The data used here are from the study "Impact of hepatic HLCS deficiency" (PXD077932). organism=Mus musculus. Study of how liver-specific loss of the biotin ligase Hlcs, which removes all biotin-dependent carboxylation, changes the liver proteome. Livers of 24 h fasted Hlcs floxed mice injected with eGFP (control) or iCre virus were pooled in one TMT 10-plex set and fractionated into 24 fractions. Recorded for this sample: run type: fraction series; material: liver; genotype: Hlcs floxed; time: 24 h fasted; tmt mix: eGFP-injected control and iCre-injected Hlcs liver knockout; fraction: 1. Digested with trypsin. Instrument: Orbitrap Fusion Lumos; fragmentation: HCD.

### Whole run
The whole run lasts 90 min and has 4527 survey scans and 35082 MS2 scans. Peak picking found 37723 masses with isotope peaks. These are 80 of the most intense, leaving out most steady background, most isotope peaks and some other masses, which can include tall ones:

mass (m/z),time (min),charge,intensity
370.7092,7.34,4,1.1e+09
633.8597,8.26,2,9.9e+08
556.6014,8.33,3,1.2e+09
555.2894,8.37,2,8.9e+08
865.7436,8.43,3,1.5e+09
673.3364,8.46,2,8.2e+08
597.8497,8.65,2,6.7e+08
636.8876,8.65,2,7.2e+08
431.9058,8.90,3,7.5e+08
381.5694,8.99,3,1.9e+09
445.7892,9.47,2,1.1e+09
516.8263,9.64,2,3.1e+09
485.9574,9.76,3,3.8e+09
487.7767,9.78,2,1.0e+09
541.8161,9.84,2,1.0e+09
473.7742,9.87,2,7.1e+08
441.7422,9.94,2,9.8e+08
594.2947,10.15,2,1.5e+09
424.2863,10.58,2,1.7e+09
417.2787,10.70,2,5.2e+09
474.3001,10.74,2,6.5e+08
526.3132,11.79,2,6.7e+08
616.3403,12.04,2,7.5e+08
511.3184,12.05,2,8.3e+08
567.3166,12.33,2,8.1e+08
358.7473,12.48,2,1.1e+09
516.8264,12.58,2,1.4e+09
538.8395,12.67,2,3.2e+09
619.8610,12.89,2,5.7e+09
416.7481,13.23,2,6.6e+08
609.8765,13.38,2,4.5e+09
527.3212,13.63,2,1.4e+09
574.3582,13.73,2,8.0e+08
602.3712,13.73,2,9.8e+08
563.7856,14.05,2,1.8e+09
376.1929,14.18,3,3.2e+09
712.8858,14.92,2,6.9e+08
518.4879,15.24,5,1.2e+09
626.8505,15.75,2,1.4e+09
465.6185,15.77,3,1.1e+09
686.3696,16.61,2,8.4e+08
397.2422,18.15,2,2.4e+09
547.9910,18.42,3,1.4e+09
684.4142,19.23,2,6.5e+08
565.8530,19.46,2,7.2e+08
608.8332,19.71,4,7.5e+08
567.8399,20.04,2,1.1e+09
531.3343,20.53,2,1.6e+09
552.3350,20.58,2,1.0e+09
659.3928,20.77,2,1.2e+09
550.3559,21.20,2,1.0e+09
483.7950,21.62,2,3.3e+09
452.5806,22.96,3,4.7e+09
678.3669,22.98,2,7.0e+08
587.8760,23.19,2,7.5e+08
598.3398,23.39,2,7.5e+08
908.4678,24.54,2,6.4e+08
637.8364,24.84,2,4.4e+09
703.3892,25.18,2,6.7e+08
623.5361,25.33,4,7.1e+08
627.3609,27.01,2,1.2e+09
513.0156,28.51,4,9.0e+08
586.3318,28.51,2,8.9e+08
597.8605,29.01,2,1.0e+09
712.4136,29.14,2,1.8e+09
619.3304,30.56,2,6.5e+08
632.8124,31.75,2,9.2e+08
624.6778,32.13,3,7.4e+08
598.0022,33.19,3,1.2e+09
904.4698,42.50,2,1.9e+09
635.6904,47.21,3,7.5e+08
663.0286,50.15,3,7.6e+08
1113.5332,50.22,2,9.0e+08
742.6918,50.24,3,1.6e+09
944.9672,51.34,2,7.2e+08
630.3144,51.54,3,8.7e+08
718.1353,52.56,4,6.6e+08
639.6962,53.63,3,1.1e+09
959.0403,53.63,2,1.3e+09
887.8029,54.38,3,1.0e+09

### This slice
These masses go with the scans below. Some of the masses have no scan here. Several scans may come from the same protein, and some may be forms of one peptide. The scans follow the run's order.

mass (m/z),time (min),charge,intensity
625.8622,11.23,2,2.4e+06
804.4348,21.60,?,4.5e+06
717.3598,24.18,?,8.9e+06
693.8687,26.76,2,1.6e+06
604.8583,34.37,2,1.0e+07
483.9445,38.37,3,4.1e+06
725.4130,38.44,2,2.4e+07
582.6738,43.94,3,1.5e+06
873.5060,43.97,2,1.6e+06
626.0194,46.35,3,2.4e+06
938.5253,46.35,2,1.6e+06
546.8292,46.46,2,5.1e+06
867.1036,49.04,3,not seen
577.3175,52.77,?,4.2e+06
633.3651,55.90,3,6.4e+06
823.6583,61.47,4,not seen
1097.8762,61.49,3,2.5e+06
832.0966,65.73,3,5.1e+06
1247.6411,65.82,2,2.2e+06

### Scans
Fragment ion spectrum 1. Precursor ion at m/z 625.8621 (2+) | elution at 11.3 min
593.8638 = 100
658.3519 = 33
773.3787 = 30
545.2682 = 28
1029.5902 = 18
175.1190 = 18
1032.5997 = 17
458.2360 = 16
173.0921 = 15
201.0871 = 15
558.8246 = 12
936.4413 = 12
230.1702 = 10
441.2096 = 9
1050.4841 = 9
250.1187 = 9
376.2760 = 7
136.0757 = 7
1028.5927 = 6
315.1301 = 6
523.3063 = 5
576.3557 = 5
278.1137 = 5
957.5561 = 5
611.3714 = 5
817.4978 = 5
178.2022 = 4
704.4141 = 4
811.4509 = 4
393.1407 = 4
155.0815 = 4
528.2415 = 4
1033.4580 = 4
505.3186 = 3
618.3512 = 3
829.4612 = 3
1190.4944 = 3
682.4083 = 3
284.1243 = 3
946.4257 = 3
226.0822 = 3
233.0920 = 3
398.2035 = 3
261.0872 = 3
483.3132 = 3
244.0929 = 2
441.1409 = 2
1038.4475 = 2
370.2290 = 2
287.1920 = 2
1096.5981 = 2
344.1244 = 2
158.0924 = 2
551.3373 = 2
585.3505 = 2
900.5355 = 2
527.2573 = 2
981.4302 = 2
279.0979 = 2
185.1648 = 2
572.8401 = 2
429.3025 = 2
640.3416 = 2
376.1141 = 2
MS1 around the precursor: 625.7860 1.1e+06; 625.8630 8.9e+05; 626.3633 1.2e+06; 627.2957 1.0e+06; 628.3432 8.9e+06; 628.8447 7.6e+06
Identified fragments:
| m/z | ion |
|---|---|
| 376.2760 | y1 |
| 505.3186 | y2 |
| 576.3557 | y3 |
| 704.4141 | y4 |
| 817.4978 | y5 |
| 287.1920 | b1 |
| 900.5355 | y6-CH4SO |
| 370.2290 | b2-CH4SO |
| 483.3132 | b3-CH4SO |
| 611.3714 | b4-CH4SO |
| 682.4083 | b5-CH4SO |
| 811.4509 | b6-CH4SO |
| 593.8638 | precursor-CH4SO(2+) |
| 230.1702 | intact tag |
Proposed sequence: [+229.1629]-GM[+15.9949]LQAEK[+229.1629] [high, 90%]

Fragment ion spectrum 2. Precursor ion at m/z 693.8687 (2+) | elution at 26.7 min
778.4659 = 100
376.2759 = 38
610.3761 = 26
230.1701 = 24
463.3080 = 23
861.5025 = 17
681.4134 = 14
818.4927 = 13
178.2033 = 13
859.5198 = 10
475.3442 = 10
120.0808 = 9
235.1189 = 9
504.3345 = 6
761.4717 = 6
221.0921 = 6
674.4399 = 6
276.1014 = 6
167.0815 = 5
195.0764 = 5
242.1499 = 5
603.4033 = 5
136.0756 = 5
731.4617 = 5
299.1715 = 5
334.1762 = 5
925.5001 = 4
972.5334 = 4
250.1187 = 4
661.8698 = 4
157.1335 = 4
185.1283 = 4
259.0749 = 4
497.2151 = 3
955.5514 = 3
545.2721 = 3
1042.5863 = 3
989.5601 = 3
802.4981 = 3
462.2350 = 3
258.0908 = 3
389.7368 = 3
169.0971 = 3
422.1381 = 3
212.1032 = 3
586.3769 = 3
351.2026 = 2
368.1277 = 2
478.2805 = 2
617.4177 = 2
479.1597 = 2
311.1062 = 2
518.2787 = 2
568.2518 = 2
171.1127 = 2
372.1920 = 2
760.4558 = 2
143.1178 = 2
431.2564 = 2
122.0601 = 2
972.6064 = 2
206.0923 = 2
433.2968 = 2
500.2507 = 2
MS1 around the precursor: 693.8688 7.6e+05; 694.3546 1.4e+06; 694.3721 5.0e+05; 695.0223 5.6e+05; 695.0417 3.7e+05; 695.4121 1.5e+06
Identified fragments:
| m/z | ion |
|---|---|
| 376.2759 | y1 |
| 463.3080 | y2 |
| 610.3761 | y3 |
| 681.4134 | y4 |
| 778.4659 | y5 |
| 389.7368 | y5(2+) |
| 925.5001 | y6 |
| 221.0921 | b2 |
| 334.1762 | b3 |
| 462.2350 | b4 |
| 760.4558 | y5-H2O |
| 861.5025 | y6-CH4SO |
| 989.5601 | y7-CH4SO |
| 518.2787 | y7-H2O(2+) |
| 545.2721 | b5-CH4SO |
| 661.8698 | precursor-CH4SO(2+) |
| 143.1178 | internal GI-CO |
| 169.0971 | internal PA |
| 171.1127 | internal GI |
| 242.1499 | internal IQ |
| 276.1014 | internal QM[+15.9949] |
| 299.1715 | internal GIQ |
| 120.0808 | immonium F |
| 136.0756 | immonium Y |
| 230.1701 | intact tag |
Proposed sequence: YGIQM[+15.9949]PAFSK[+229.1629] [very high, 99%]

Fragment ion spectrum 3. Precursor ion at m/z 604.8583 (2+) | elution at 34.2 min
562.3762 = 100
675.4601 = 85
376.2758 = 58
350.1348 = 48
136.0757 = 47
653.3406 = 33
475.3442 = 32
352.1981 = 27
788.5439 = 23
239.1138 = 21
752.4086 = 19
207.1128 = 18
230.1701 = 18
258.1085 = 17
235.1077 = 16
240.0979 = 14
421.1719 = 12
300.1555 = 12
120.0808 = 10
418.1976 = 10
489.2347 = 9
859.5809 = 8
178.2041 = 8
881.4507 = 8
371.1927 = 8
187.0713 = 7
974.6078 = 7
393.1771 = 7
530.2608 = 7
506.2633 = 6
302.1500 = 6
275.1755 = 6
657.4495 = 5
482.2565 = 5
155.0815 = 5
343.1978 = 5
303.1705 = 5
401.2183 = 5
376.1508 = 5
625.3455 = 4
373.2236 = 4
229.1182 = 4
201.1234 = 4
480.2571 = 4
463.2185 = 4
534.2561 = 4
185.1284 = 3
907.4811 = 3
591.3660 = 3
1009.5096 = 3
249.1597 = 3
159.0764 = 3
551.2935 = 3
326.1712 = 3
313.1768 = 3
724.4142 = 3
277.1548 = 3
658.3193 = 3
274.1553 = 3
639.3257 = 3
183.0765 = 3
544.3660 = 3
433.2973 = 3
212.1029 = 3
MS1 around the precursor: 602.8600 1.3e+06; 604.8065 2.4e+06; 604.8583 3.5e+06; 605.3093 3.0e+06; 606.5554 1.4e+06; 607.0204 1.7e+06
Identified fragments:
| m/z | ion |
|---|---|
| 376.2758 | y1 |
| 475.3442 | y2 |
| 562.3762 | y3 |
| 675.4601 | y4 |
| 788.5439 | y5 |
| 859.5809 | y6 |
| 974.6078 | y7 |
| 235.1077 | b2 |
| 350.1348 | b3 |
| 421.1719 | b4 |
| 534.2561 | b5 |
| 544.3660 | y3-H2O |
| 657.4495 | y4-H2O |
| 207.1128 | a2 |
| 393.1771 | a4 |
| 506.2633 | a5 |
| 159.0764 | internal AD-CO |
| 185.1284 | internal AL |
| 187.0713 | internal AD |
| 201.1234 | internal LS |
| 258.1085 | internal ADA |
| 300.1555 | internal DAL |
| 371.1927 | internal ADAL |
| 136.0757 | immonium Y |
| 230.1701 | intact tag |
Proposed sequence: YADALLSVK[+229.1629] [very high, 99%]

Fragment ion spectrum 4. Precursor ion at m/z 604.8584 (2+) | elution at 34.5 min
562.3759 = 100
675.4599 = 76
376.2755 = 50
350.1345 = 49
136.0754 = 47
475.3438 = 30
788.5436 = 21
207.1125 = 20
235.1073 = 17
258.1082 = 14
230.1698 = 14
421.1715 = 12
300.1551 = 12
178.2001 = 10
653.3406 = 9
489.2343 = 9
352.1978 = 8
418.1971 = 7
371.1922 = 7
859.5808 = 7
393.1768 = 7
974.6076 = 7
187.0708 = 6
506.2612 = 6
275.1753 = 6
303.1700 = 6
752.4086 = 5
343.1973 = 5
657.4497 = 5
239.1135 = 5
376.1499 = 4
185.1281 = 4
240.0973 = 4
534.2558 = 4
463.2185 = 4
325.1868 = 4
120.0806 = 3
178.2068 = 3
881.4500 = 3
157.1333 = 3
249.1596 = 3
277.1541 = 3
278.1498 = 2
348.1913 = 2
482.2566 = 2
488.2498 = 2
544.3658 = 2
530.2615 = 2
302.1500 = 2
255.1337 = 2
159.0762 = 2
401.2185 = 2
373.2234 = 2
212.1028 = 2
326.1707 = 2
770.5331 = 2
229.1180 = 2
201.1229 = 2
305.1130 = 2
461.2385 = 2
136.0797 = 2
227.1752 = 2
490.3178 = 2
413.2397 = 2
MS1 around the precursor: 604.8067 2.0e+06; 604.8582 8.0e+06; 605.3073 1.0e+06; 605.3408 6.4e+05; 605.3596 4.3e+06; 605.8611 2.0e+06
Same precursor as scan 3 and at about the same time. The peaks in common include scan 3's b5, y1, y2, y3, y4, y5, y6 and y7.
Identified fragments:
| m/z | ion |
|---|---|
| 376.2755 | y1 |
| 475.3438 | y2 |
| 562.3759 | y3 |
| 675.4599 | y4 |
| 788.5436 | y5 |
| 859.5808 | y6 |
| 974.6076 | y7 |
| 235.1073 | b2 |
| 350.1345 | b3 |
| 421.1715 | b4 |
| 534.2558 | b5 |
| 544.3658 | y3-H2O |
| 657.4497 | y4-H2O |
| 770.5331 | y5-H2O |
| 207.1125 | a2 |
| 393.1768 | a4 |
| 506.2612 | a5 |
| 157.1333 | internal AL-CO |
| 159.0762 | internal AD-CO |
| 185.1281 | internal AL |
| 187.0708 | internal AD |
| 201.1229 | internal LS |
| 227.1752 | internal LL |
| 258.1082 | internal ADA |
| 300.1551 | internal DAL |
| 371.1922 | internal ADAL |
| 413.2397 | internal DALL |
| 136.0754 | immonium Y |
| 230.1698 | intact tag |
Proposed sequence: YADALLSVK[+229.1629] [very high, 99%]

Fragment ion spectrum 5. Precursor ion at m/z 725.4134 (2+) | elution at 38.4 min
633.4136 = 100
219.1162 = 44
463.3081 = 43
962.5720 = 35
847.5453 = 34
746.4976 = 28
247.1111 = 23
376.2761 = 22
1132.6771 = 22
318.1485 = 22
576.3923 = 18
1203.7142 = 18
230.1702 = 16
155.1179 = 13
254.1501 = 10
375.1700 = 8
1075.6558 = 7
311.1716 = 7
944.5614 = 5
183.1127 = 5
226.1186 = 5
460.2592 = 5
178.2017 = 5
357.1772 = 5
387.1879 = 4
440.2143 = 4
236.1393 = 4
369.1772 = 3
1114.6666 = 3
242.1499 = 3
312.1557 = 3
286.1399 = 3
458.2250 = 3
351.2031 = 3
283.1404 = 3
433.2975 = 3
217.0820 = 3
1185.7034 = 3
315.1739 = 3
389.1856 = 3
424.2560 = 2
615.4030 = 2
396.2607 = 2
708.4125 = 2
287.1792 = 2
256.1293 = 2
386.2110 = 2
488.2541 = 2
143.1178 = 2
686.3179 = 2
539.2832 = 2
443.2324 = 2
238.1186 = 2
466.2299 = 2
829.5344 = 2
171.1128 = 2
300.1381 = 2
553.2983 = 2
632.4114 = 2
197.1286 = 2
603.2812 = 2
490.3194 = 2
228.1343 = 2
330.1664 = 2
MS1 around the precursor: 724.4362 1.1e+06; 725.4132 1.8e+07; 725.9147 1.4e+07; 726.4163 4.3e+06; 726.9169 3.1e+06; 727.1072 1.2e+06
Identified fragments:
| m/z | ion |
|---|---|
| 376.2761 | y1 |
| 463.3081 | y2 |
| 576.3923 | y3 |
| 633.4136 | y4 |
| 746.4976 | y5 |
| 847.5453 | y6 |
| 962.5720 | y7 |
| 1075.6558 | y8 |
| 1132.6771 | y9 |
| 1203.7142 | y10 |
| 247.1111 | b2 |
| 318.1485 | b3 |
| 375.1700 | b4 |
| 488.2541 | b5 |
| 603.2812 | b6 |
| 615.4030 | y4-H2O |
| 829.5344 | y6-H2O |
| 944.5614 | y7-H2O |
| 1114.6666 | y9-H2O |
| 1185.7034 | y10-H2O |
| 183.1127 | b2-CH4SO |
| 254.1501 | b3-CH4SO |
| 300.1381 | b3-H2O |
| 311.1716 | b4-CH4SO |
| 424.2560 | b5-CH4SO |
| 539.2832 | b6-CH4SO |
| 686.3179 | b7-H2O |
| 219.1162 | a2 |
| 460.2592 | a5 |
| 143.1178 | internal VA-CO |
| 171.1128 | internal VA |
| 217.0820 | internal DT |
| 228.1343 | internal VAG |
| 242.1499 | internal AGL |
| 286.1399 | internal GLD |
| 312.1557 | internal LDT-H2O |
| 330.1664 | internal LDT |
| 357.1772 | internal AGLD |
| 387.1879 | internal GLDT |
| 230.1702 | intact tag |
Proposed sequence: M[+15.9949]VAGLDTIGLSK[+229.1629] [very high, 99%]

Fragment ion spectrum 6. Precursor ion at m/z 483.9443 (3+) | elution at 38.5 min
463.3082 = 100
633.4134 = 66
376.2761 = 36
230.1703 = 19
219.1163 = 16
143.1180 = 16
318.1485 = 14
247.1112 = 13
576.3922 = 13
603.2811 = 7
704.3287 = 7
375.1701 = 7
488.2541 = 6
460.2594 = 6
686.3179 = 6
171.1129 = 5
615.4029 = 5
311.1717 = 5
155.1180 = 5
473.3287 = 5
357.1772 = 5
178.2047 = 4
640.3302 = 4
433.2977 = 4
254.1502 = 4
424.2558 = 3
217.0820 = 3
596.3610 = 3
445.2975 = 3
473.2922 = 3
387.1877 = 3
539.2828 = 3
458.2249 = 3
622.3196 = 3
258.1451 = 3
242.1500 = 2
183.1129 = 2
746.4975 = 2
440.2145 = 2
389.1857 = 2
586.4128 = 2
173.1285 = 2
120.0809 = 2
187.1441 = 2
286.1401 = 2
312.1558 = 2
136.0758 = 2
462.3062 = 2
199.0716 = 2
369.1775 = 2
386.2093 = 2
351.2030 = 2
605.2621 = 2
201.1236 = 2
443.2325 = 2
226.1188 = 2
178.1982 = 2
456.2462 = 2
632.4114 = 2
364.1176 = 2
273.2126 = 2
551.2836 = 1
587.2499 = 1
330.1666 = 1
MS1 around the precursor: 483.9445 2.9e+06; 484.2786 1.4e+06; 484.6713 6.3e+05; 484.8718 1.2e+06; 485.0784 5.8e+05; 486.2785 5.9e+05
Same neutral mass as scan 5, at another charge and at about the same time. Recurring here: scan 5's b4, b5, b6, y1, y2, y3, y4 and y5.
Identified fragments:
| m/z | ion |
|---|---|
| 376.2761 | y1 |
| 463.3082 | y2 |
| 576.3922 | y3 |
| 633.4134 | y4 |
| 746.4975 | y5 |
| 247.1112 | b2 |
| 318.1485 | b3 |
| 375.1701 | b4 |
| 488.2541 | b5 |
| 603.2811 | b6 |
| 704.3287 | b7 |
| 445.2975 | y2-H2O |
| 615.4029 | y4-H2O |
| 183.1129 | b2-CH4SO |
| 254.1502 | b3-CH4SO |
| 311.1717 | b4-CH4SO |
| 424.2558 | b5-CH4SO |
| 539.2828 | b6-CH4SO |
| 640.3302 | b7-CH4SO |
| 686.3179 | b7-H2O |
| 219.1163 | a2 |
| 460.2594 | a5 |
| 143.1180 | internal VA-CO |
| 171.1129 | internal VA |
| 173.1285 | internal LS-CO |
| 199.0716 | internal DT-H2O |
| 201.1236 | internal LS |
| 217.0820 | internal DT |
| 242.1500 | internal AGL |
| 258.1451 | internal GLS |
| 286.1401 | internal GLD |
| 312.1558 | internal LDT-H2O |
| 330.1666 | internal LDT |
| 357.1772 | internal AGLD |
| 387.1877 | internal GLDT |
| 230.1703 | intact tag |
Proposed sequence: M[+15.9949]VAGLDTIGLSK[+229.1629] [very high, 99%]

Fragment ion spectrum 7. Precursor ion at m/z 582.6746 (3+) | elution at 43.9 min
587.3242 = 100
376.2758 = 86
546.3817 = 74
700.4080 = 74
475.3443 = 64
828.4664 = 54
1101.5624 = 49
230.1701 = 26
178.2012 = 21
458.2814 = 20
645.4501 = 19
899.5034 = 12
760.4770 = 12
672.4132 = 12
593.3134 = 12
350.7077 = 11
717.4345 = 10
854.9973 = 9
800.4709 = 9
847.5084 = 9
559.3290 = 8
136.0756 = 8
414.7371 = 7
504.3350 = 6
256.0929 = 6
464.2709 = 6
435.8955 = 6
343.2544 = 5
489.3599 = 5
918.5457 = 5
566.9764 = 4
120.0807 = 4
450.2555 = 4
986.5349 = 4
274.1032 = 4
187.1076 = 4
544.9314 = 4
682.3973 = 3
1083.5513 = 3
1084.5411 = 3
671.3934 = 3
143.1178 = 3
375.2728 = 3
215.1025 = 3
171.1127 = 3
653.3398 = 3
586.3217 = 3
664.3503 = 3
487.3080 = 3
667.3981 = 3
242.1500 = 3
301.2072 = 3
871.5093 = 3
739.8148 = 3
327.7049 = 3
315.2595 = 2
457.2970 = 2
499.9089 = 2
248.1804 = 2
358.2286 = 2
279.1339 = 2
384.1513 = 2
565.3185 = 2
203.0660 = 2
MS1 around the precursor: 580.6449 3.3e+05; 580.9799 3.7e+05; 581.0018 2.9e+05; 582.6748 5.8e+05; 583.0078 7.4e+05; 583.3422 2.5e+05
Identified fragments:
| m/z | ion |
|---|---|
| 376.2758 | y1 |
| 475.3443 | y2 |
| 546.3817 | y3 |
| 645.4501 | y4 |
| 760.4770 | y5 |
| 847.5084 | y6 |
| 918.5457 | y7 |
| 343.2544 | b1 |
| 458.2814 | b2 |
| 587.3242 | b3 |
| 700.4080 | b4 |
| 828.4664 | b5 |
| 899.5034 | b6 |
| 986.5349 | b7 |
| 1101.5624 | b8 |
| 682.3973 | b4-H2O |
| 1083.5513 | b8-H2O |
| 1084.5411 | b8-NH3 |
| 315.2595 | a1 |
| 559.3290 | a3 |
| 672.4132 | a4 |
| 800.4709 | a5 |
| 871.5093 | a6 |
| 143.1178 | internal VA-CO |
| 171.1127 | internal VA |
| 187.1076 | internal DV-CO |
| 203.0660 | internal SD |
| 215.1025 | internal DV |
| 242.1500 | internal LQ |
| 256.0929 | internal ASD-H2O |
| 274.1032 | internal ASD |
| 230.1701 | intact tag |
Proposed sequence: [+229.1629]-LDELQASDVAVK[+229.1629] [very high, 99%]

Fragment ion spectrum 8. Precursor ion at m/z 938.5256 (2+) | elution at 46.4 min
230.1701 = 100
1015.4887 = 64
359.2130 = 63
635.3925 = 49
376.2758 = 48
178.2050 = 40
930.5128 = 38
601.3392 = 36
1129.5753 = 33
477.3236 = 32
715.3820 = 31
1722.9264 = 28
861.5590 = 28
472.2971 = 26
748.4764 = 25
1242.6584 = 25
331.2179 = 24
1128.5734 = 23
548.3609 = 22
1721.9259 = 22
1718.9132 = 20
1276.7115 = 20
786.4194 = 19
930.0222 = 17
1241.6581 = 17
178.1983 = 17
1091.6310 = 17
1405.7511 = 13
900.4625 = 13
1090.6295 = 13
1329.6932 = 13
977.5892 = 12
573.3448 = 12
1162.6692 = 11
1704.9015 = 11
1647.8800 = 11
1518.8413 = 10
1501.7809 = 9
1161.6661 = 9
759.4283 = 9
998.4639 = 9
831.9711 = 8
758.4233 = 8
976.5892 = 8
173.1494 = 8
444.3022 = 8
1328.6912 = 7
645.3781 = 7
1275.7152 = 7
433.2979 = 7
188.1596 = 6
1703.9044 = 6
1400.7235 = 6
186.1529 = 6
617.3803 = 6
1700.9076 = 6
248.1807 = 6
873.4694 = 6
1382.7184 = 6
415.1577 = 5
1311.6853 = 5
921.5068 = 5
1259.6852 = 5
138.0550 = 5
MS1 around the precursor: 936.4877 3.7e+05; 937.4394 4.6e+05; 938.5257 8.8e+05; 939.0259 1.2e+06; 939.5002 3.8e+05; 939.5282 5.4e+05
Identified fragments:
| m/z | ion |
|---|---|
| 376.2758 | y1 |
| 477.3236 | y2 |
| 548.3609 | y3 |
| 635.3925 | y4 |
| 748.4764 | y5 |
| 861.5590 | y6 |
| 976.5892 | y7 |
| 1090.6295 | y8 |
| 1161.6661 | y9 |
| 1275.7152 | y10 |
| 759.4283 | y12(2+) |
| 359.2130 | b1 |
| 472.2971 | b2 |
| 601.3392 | b3 |
| 715.3820 | b4 |
| 786.4194 | b5 |
| 900.4625 | b6 |
| 1015.4887 | b7 |
| 1128.5734 | b8 |
| 1241.6581 | b9 |
| 1328.6912 | b10 |
| 617.3803 | y4-H2O |
| 998.4639 | b7-NH3 |
| 331.2179 | a1 |
| 444.3022 | a2 |
| 573.3448 | a3 |
| 758.4233 | a5 |
| 415.1577 | internal NAND |
| 230.1701 | intact tag |
| 1091.6310 | y8 M+1 |
| 1162.6692 | y9 M+1 |
| 1242.6584 | b9 M+1 |
Proposed sequence: [+229.1629]-ELENANDLLSATK[+229.1629] [very high, 99%]

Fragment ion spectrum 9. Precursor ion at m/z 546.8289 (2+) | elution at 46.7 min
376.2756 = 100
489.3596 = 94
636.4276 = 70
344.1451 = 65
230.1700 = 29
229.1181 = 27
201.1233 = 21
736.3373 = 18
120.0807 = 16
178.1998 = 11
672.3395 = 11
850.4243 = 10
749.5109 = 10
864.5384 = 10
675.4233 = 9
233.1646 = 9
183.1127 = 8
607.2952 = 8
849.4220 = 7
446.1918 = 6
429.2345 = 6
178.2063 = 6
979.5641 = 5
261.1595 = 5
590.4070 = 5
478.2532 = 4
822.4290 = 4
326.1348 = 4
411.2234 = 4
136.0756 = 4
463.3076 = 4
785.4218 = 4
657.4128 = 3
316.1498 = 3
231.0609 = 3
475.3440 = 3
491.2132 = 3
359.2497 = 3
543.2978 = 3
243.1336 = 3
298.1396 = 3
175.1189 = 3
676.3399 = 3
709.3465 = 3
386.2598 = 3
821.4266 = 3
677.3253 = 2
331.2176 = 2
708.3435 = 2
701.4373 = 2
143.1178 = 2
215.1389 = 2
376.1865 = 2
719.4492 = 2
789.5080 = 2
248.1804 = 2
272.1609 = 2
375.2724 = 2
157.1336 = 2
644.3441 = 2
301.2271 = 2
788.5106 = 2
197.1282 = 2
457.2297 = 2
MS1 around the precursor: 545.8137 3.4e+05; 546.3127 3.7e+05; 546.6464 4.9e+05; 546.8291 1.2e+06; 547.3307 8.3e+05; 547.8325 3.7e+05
Identified fragments:
| m/z | ion |
|---|---|
| 376.2756 | y1 |
| 489.3596 | y2 |
| 636.4276 | y3 |
| 749.5109 | y4 |
| 864.5384 | y5 |
| 979.5641 | y6 |
| 229.1181 | b2 |
| 344.1451 | b3 |
| 457.2297 | b4 |
| 359.2497 | y1-NH3 |
| 326.1348 | b3-H2O |
| 201.1233 | a2 |
| 316.1498 | a3 |
| 429.2345 | a4 |
| 231.0609 | internal DD |
| 233.1646 | internal LF-CO |
| 261.1595 | internal LF |
| 376.1865 | internal DLF |
| 491.2132 | internal DDLF |
| 120.0807 | immonium F |
| 230.1700 | intact tag |
Proposed sequence: LDDLFLK[+229.1629] [very high, 99%]

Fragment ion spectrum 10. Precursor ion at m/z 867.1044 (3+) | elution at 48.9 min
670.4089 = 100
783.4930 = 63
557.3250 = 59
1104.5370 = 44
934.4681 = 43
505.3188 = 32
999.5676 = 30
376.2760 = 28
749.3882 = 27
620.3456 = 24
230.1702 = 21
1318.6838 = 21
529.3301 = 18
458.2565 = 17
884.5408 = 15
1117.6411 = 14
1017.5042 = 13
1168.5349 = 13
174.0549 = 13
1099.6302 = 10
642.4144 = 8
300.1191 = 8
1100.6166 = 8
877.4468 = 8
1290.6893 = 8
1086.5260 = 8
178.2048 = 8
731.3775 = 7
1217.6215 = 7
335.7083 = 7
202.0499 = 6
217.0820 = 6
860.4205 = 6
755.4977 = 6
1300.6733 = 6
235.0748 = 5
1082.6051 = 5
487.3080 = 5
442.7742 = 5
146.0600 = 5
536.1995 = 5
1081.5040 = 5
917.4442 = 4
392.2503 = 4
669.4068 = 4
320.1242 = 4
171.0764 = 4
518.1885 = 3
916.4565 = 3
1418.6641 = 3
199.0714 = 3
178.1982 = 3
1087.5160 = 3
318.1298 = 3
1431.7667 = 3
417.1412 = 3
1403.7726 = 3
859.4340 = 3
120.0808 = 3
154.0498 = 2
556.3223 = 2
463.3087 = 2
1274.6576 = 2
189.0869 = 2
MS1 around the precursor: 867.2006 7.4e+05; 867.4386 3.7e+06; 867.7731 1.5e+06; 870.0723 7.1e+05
Identified fragments:
| m/z | ion |
|---|---|
| 376.2760 | y1 |
| 463.3087 | y2 |
| 934.4681 | y14(2+) |
| 917.4442 | b6 |
| 230.1702 | intact tag |
Proposed sequence: [+229.1629]-GHYGSWEM[+15.9949]TTGDEVQVLSK[+229.1629] picked at isotope +1 [very low, 30%]

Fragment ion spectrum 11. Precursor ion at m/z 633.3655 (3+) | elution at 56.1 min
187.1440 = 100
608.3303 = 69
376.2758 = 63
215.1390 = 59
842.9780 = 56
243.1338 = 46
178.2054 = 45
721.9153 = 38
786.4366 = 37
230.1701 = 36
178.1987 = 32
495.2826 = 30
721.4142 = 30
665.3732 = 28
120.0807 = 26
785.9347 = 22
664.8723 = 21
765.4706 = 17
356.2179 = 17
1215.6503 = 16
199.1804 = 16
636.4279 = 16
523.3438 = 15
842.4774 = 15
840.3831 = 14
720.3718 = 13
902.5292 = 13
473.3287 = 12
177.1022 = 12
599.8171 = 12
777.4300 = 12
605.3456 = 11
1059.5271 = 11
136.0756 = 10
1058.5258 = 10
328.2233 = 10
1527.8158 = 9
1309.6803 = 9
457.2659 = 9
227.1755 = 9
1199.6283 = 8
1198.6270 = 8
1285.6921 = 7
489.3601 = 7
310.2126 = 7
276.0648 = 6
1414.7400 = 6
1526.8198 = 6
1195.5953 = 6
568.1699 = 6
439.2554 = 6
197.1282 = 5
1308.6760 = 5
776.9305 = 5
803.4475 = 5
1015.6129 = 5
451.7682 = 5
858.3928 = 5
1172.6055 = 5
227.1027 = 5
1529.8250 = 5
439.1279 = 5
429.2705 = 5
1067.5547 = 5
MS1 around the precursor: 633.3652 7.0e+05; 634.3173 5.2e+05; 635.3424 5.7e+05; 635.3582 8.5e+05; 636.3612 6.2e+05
Identified fragments:
| m/z | ion |
|---|---|
| 376.2758 | y1 |
| 605.3456 | y3 |
| 720.3718 | y4 |
| 495.2826 | y6(2+) |
| 1215.6503 | y8 |
| 608.3303 | y8(2+) |
| 664.8723 | y9(2+) |
| 721.4142 | y10(2+) |
| 785.9347 | y11(2+) |
| 842.4774 | y12(2+) |
| 215.1390 | b2 |
| 328.2233 | b3 |
| 457.2659 | b4 |
| 1198.6270 | y8-NH3 |
| 599.8171 | y8-NH3(2+) |
| 776.9305 | y11-H2O(2+) |
| 777.4300 | y11-NH3(2+) |
| 197.1282 | b2-H2O |
| 310.2126 | b3-H2O |
| 439.2554 | b4-H2O |
| 187.1440 | a2 |
| 429.2705 | a4 |
| 199.1804 | internal LL-CO |
| 227.1027 | internal PE |
| 227.1755 | internal LL |
| 243.1338 | internal LE |
| 356.2179 | internal LLE |
| 230.1701 | intact tag |
| 665.3732 | y9(2+) M+1 |
| 721.9153 | y10(2+) M+1 |
| 786.4366 | y11(2+) M+1 |
| 1199.6283 | y8-NH3 M+1 |
Proposed sequence: TLLELIPELRDNDK[+229.1629] [very high, 99%]

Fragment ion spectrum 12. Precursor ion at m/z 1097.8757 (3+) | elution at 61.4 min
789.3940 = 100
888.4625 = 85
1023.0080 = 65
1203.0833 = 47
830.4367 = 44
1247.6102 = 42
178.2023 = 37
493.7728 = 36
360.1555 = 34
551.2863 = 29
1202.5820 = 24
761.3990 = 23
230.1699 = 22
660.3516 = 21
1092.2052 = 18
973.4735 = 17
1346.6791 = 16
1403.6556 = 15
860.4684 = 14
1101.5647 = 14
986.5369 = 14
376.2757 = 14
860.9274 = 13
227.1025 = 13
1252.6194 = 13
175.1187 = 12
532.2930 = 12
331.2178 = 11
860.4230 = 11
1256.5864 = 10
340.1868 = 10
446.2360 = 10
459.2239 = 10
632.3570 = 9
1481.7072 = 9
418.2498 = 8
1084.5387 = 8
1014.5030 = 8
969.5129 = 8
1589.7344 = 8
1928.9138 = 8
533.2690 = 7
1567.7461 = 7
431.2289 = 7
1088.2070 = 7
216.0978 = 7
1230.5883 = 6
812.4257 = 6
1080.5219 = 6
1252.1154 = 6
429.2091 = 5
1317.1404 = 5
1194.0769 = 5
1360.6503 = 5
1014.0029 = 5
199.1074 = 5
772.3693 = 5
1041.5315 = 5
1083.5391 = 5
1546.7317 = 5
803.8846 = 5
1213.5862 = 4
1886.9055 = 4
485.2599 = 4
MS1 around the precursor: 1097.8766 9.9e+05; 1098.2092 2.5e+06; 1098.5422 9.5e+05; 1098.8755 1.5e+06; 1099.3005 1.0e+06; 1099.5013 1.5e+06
Identified fragments:
| m/z | ion |
|---|---|
| 175.1187 | y1 |
| 446.2360 | y4 |
| 533.2690 | y5 |
| 830.4367 | y8 |
| 986.5369 | y9 |
| 493.7728 | y9(2+) |
| 1101.5647 | y10 |
| 551.2863 | y10(2+) |
| 803.8846 | y14(2+) |
| 860.4230 | y15(2+) |
| 973.4735 | y17(2+) |
| 1023.0080 | y18(2+) |
| 1080.5219 | y19(2+) |
| 1202.5820 | y21(2+) |
| 1252.1154 | y22(2+) |
| 331.2178 | b1 |
| 418.2498 | b2 |
| 532.2930 | b3 |
| 660.3516 | b4 |
| 789.3940 | b5 |
| 888.4625 | b6 |
| 1247.6102 | b9 |
| 1346.6791 | b10 |
| 429.2091 | y4-NH3 |
| 812.4257 | y8-H2O |
| 969.5129 | y9-NH3 |
| 485.2599 | y9-NH3(2+) |
| 1084.5387 | y10-NH3 |
| 1256.5864 | y12-NH3 |
| 1403.6556 | y13-NH3 |
| 1589.7344 | y14-NH3 |
| 1928.9138 | y17-NH3 |
| 1014.0029 | y18-H2O(2+) |
| 1014.5030 | y18-NH3(2+) |
| 1194.0769 | y21-NH3(2+) |
| 772.3693 | b5-NH3 |
| 1230.5883 | b9-NH3 |
| 632.3570 | a4 |
| 761.3990 | a5 |
| 860.4684 | a6 |
| 1092.2052 | precursor-NH3(3+) |
| 199.1074 | internal PE-CO |
| 227.1025 | internal PE |
| 340.1868 | internal PEL |
| 360.1555 | internal PFD |
| 459.2239 | internal VPFD |
| 230.1699 | intact tag |
| 860.9274 | y15(2+) M+1 |
| 1203.0833 | y21(2+) M+1 |
| 1252.6194 | y22(2+) M+1 |
Proposed sequence: [+229.1629]-TSNQEVPFDVPELWFGDDRPSLSPSSR [very high, 99%]

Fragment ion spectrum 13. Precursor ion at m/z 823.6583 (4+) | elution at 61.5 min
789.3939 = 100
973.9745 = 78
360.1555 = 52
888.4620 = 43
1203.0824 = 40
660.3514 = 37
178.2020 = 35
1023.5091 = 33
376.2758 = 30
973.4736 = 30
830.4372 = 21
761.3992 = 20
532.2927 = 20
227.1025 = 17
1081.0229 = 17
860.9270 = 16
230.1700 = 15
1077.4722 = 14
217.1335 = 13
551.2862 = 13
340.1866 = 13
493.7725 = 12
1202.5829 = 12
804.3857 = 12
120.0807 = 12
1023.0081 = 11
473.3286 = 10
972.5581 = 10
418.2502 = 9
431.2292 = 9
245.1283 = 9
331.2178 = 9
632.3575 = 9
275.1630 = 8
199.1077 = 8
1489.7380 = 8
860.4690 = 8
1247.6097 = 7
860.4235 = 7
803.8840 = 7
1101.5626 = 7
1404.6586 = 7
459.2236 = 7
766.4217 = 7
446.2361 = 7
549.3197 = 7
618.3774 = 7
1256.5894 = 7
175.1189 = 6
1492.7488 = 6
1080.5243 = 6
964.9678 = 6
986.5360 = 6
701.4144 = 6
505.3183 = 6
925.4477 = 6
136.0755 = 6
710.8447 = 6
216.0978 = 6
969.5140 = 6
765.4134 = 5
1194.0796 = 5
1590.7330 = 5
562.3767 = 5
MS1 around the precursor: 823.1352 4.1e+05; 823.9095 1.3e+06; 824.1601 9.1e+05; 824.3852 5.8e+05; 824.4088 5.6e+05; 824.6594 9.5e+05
The same neutral mass as scan 12, at another charge and at about the same time. Recurring here: that scan's y10, y10(2+), y14(2+), y15(2+), y17(2+), y18(2+), y19(2+) and y21(2+).
Identified fragments:
| m/z | ion |
|---|---|
| 175.1189 | y1 |
| 446.2361 | y4 |
| 830.4372 | y8 |
| 986.5360 | y9 |
| 493.7725 | y9(2+) |
| 1101.5626 | y10 |
| 551.2862 | y10(2+) |
| 710.8447 | y13(2+) |
| 803.8840 | y14(2+) |
| 860.4235 | y15(2+) |
| 973.4736 | y17(2+) |
| 1023.0081 | y18(2+) |
| 1080.5243 | y19(2+) |
| 1202.5829 | y21(2+) |
| 331.2178 | b1 |
| 418.2502 | b2 |
| 532.2927 | b3 |
| 660.3514 | b4 |
| 789.3939 | b5 |
| 888.4620 | b6 |
| 1247.6097 | b9 |
| 969.5140 | y9-NH3 |
| 1256.5894 | y12-NH3 |
| 964.9678 | y17-NH3(2+) |
| 1194.0796 | y21-NH3(2+) |
| 632.3575 | a4 |
| 761.3992 | a5 |
| 860.4690 | a6 |
| 199.1077 | internal PE-CO |
| 217.1335 | internal PF-CO |
| 227.1025 | internal PE |
| 245.1283 | internal PF |
| 340.1866 | internal PEL |
| 360.1555 | internal PFD |
| 459.2236 | internal VPFD |
| 120.0807 | immonium F |
| 230.1700 | intact tag |
| 804.3857 | y14(2+) M+1 |
Proposed sequence: [+229.1629]-TSNQEVPFDVPELWFGDDRPSLSPSSR [very high, 99%]

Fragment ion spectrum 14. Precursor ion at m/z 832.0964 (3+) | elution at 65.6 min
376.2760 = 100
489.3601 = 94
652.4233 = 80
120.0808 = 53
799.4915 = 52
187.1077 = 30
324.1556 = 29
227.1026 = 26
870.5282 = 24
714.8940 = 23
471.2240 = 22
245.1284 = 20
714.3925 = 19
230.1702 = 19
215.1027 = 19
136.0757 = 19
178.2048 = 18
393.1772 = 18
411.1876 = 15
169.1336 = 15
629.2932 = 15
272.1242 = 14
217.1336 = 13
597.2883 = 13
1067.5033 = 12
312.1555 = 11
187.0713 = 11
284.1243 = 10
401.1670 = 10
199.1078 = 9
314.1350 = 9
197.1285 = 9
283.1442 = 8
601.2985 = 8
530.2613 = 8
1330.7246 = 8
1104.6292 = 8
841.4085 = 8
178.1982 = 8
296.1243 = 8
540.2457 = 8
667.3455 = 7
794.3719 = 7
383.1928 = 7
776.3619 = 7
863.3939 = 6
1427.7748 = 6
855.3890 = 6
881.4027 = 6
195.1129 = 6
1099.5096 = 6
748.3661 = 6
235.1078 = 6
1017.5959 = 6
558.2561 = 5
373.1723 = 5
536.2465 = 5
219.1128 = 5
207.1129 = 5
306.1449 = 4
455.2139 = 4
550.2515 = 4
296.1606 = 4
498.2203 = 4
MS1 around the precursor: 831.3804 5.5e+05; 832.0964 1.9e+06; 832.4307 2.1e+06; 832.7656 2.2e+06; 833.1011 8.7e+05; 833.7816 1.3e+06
Identified fragments:
| m/z | ion |
|---|---|
| 376.2760 | y1 |
| 489.3601 | y2 |
| 652.4233 | y3 |
| 799.4915 | y4 |
| 870.5282 | y5 |
| 1017.5959 | y6 |
| 1104.6292 | y7 |
| 1330.7246 | y9 |
| 1427.7748 | y10 |
| 714.3925 | y10(2+) |
| 215.1027 | b2 |
| 272.1242 | b3 |
| 401.1670 | b4 |
| 498.2203 | b5 |
| 597.2883 | b6 |
| 841.4085 | b8 |
| 1067.5033 | b10 |
| 187.1077 | a2 |
| 373.1723 | a4 |
| 169.1336 | internal PV-CO |
| 187.0713 | internal GE |
| 195.1129 | internal PP |
| 197.1285 | internal PV |
| 199.1078 | internal EP-CO |
| 207.1129 | internal SF-CO |
| 217.1336 | internal PF-CO |
| 219.1128 | internal FA |
| 227.1026 | internal EP |
| 235.1078 | internal SF |
| 245.1284 | internal PF |
| 284.1243 | internal GEP |
| 296.1243 | internal PES-H2O |
| 306.1449 | internal SFA |
| 314.1350 | internal PES |
| 324.1556 | internal PEP |
| 383.1928 | internal VGEP |
| 411.1876 | internal PPES |
| 471.2240 | internal PFPE |
| 550.2515 | internal PEPPE |
| 558.2561 | internal PPESF |
| 629.2932 | internal PPESFA |
| 667.3455 | internal PVPFPE |
| 120.0808 | immonium F |
| 136.0757 | immonium Y |
| 230.1702 | intact tag |
| 714.8940 | y10(2+) M+1 |
Proposed sequence: DVGEPVPFPEPPESFAFYIK[+229.1629] [very high, 99%]

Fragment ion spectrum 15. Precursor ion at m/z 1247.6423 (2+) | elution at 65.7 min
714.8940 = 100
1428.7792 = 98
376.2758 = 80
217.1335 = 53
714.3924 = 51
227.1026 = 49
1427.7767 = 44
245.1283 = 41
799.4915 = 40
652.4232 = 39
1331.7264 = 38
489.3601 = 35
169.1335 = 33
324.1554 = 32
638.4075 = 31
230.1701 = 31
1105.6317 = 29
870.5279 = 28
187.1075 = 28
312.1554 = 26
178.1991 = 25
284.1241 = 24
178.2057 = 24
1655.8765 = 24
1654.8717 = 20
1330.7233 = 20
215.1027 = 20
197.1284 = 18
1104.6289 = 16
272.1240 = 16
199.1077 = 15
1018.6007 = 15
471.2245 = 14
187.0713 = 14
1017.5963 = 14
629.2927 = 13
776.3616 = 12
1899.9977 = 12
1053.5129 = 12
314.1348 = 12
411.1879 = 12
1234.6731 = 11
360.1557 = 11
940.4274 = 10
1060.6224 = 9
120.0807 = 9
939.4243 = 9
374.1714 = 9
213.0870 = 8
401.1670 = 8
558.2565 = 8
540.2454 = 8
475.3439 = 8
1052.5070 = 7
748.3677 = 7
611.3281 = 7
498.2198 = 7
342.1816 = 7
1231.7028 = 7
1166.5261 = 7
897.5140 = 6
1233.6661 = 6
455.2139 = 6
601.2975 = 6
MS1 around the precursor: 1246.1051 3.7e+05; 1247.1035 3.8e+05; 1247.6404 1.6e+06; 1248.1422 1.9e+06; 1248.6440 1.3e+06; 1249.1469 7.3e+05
Same neutral mass as scan 14, at another charge and at about the same time. The peaks in common include scan 14's y3, y4, y5, y6, y7, y9, y10 and y10(2+).
Identified fragments:
| m/z | ion |
|---|---|
| 376.2758 | y1 |
| 489.3601 | y2 |
| 652.4232 | y3 |
| 799.4915 | y4 |
| 870.5279 | y5 |
| 1017.5963 | y6 |
| 1104.6289 | y7 |
| 1233.6661 | y8 |
| 1330.7233 | y9 |
| 1427.7767 | y10 |
| 714.3924 | y10(2+) |
| 215.1027 | b2 |
| 272.1240 | b3 |
| 401.1670 | b4 |
| 498.2198 | b5 |
| 187.1075 | a2 |
| 284.1241 | internal GEP |
| 314.1348 | internal PES |
| 324.1554 | internal PEP |
| 342.1816 | internal PFP |
| 374.1714 | internal FPE |
| 411.1879 | internal PPES |
| 471.2245 | internal PFPE |
| 558.2565 | internal PPESF |
| 629.2927 | internal PPESFA |
| 120.0807 | immonium F |
| 230.1701 | intact tag |
| 1018.6007 | y6 M+1 |
Proposed sequence: DVGEPVPFPEPPESFAFYIK[+229.1629] [very high, 99%]

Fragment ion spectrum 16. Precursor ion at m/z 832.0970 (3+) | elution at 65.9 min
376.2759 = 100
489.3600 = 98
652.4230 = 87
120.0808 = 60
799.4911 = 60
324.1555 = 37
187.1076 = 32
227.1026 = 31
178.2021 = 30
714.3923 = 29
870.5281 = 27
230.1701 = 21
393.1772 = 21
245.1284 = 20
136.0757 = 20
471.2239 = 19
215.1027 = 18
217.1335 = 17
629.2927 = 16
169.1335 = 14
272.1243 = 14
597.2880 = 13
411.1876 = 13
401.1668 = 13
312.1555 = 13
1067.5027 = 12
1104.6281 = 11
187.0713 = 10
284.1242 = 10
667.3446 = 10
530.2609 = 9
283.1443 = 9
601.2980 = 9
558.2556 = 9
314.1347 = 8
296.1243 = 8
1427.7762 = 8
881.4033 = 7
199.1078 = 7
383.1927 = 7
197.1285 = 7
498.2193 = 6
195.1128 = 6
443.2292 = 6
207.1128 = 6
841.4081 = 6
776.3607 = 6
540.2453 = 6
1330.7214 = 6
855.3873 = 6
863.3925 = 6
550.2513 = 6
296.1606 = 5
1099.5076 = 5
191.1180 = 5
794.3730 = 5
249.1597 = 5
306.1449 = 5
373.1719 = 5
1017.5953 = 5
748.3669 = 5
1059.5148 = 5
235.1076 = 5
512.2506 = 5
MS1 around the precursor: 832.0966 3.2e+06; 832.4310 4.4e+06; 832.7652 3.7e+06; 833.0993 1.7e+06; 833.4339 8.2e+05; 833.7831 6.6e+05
Same neutral mass as scan 15, in a different charge state and at about the same time. The peaks in common include that scan's y3, y4, y5, y6, y7, y9, y10 and y10(2+).
Identified fragments:
| m/z | ion |
|---|---|
| 376.2759 | y1 |
| 489.3600 | y2 |
| 652.4230 | y3 |
| 799.4911 | y4 |
| 870.5281 | y5 |
| 1017.5953 | y6 |
| 1104.6281 | y7 |
| 1330.7214 | y9 |
| 1427.7762 | y10 |
| 714.3923 | y10(2+) |
| 215.1027 | b2 |
| 272.1243 | b3 |
| 401.1668 | b4 |
| 498.2193 | b5 |
| 597.2880 | b6 |
| 841.4081 | b8 |
| 1067.5027 | b10 |
| 187.1076 | a2 |
| 373.1719 | a4 |
| 169.1335 | internal PV-CO |
| 187.0713 | internal GE |
| 195.1128 | internal PP |
| 197.1285 | internal PV |
| 199.1078 | internal EP-CO |
| 207.1128 | internal SF-CO |
| 217.1335 | internal PF-CO |
| 227.1026 | internal EP |
| 235.1076 | internal SF |
| 245.1284 | internal PF |
| 284.1242 | internal GEP |
| 296.1243 | internal PES-H2O |
| 306.1449 | internal SFA |
| 314.1347 | internal PES |
| 324.1555 | internal PEP |
| 383.1927 | internal VGEP |
| 411.1876 | internal PPES |
| 471.2239 | internal PFPE |
| 550.2513 | internal PEPPE |
| 558.2556 | internal PPESF |
| 629.2927 | internal PPESFA |
| 667.3446 | internal PVPFPE |
| 120.0808 | immonium F |
| 136.0757 | immonium Y |
| 230.1701 | intact tag |
Proposed sequence: DVGEPVPFPEPPESFAFYIK[+229.1629] [very high, 99%]

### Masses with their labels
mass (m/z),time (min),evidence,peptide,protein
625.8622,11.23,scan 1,[+229.1629]-GM[+15.9949]LQAEK[+229.1629],Tpr (or a close relative)
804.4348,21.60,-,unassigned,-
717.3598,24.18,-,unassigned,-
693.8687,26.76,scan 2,YGIQM[+15.9949]PAFSK[+229.1629],Iqgap2 (or a close relative)
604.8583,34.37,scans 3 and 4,YADALLSVK[+229.1629],Iqgap2
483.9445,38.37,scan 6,M[+15.9949]VAGLDTIGLSK[+229.1629],Lrpprc
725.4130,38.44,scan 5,M[+15.9949]VAGLDTIGLSK[+229.1629],Lrpprc
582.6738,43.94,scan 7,[+229.1629]-LDELQASDVAVK[+229.1629],Tpr
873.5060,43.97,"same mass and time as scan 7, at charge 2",[+229.1629]-LDELQASDVAVK[+229.1629],Tpr
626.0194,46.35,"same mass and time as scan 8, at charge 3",[+229.1629]-ELENANDLLSATK[+229.1629],Tpr
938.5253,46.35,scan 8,[+229.1629]-ELENANDLLSATK[+229.1629],Tpr
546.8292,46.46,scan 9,LDDLFLK[+229.1629],Lrpprc
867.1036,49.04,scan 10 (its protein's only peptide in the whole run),[+229.1629]-GHYGSWEM[+15.9949]TTGDEVQVLSK[+229.1629] picked at isotope +1 (only a guess),"Niban1, if the peptide is right (rests on one peptide)"
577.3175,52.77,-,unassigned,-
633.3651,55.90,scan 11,TLLELIPELRDNDK[+229.1629],Lrpprc
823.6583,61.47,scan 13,[+229.1629]-TSNQEVPFDVPELWFGDDRPSLSPSSR,Lrpprc
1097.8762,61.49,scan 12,[+229.1629]-TSNQEVPFDVPELWFGDDRPSLSPSSR,Lrpprc
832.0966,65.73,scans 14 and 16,DVGEPVPFPEPPESFAFYIK[+229.1629],Lrpprc
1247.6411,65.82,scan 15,DVGEPVPFPEPPESFAFYIK[+229.1629],Lrpprc

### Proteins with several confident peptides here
- Scans 1, 7 and 8: 3 peptides of Nucleoprotein TPR (Tpr, F6ZDS4). These scans cover residues 240-251, 426-438 and 1393-1399 of its 2431 residues. 1 of the peptides could also come from a close relative.
- Scans 2, 3 and 4: 2 peptides of Ras GTPase-activating-like protein IQGAP2 (Iqgap2, Q3UQ44). These scans cover residues 189-198 and 412-420 of its 1575 residues. 1 of the peptides could also come from a close relative.
- Scans 5, 6, 9, 11, 12, 13, 14, 15 and 16: 5 peptides of Leucine-rich PPR motif-containing protein, mitochondrial (Lrpprc, Q6PB66). These scans cover residues 1001-1027, 1163-1174, 1304-1317, 1349-1355 and 1363-1382 of its 1392 residues.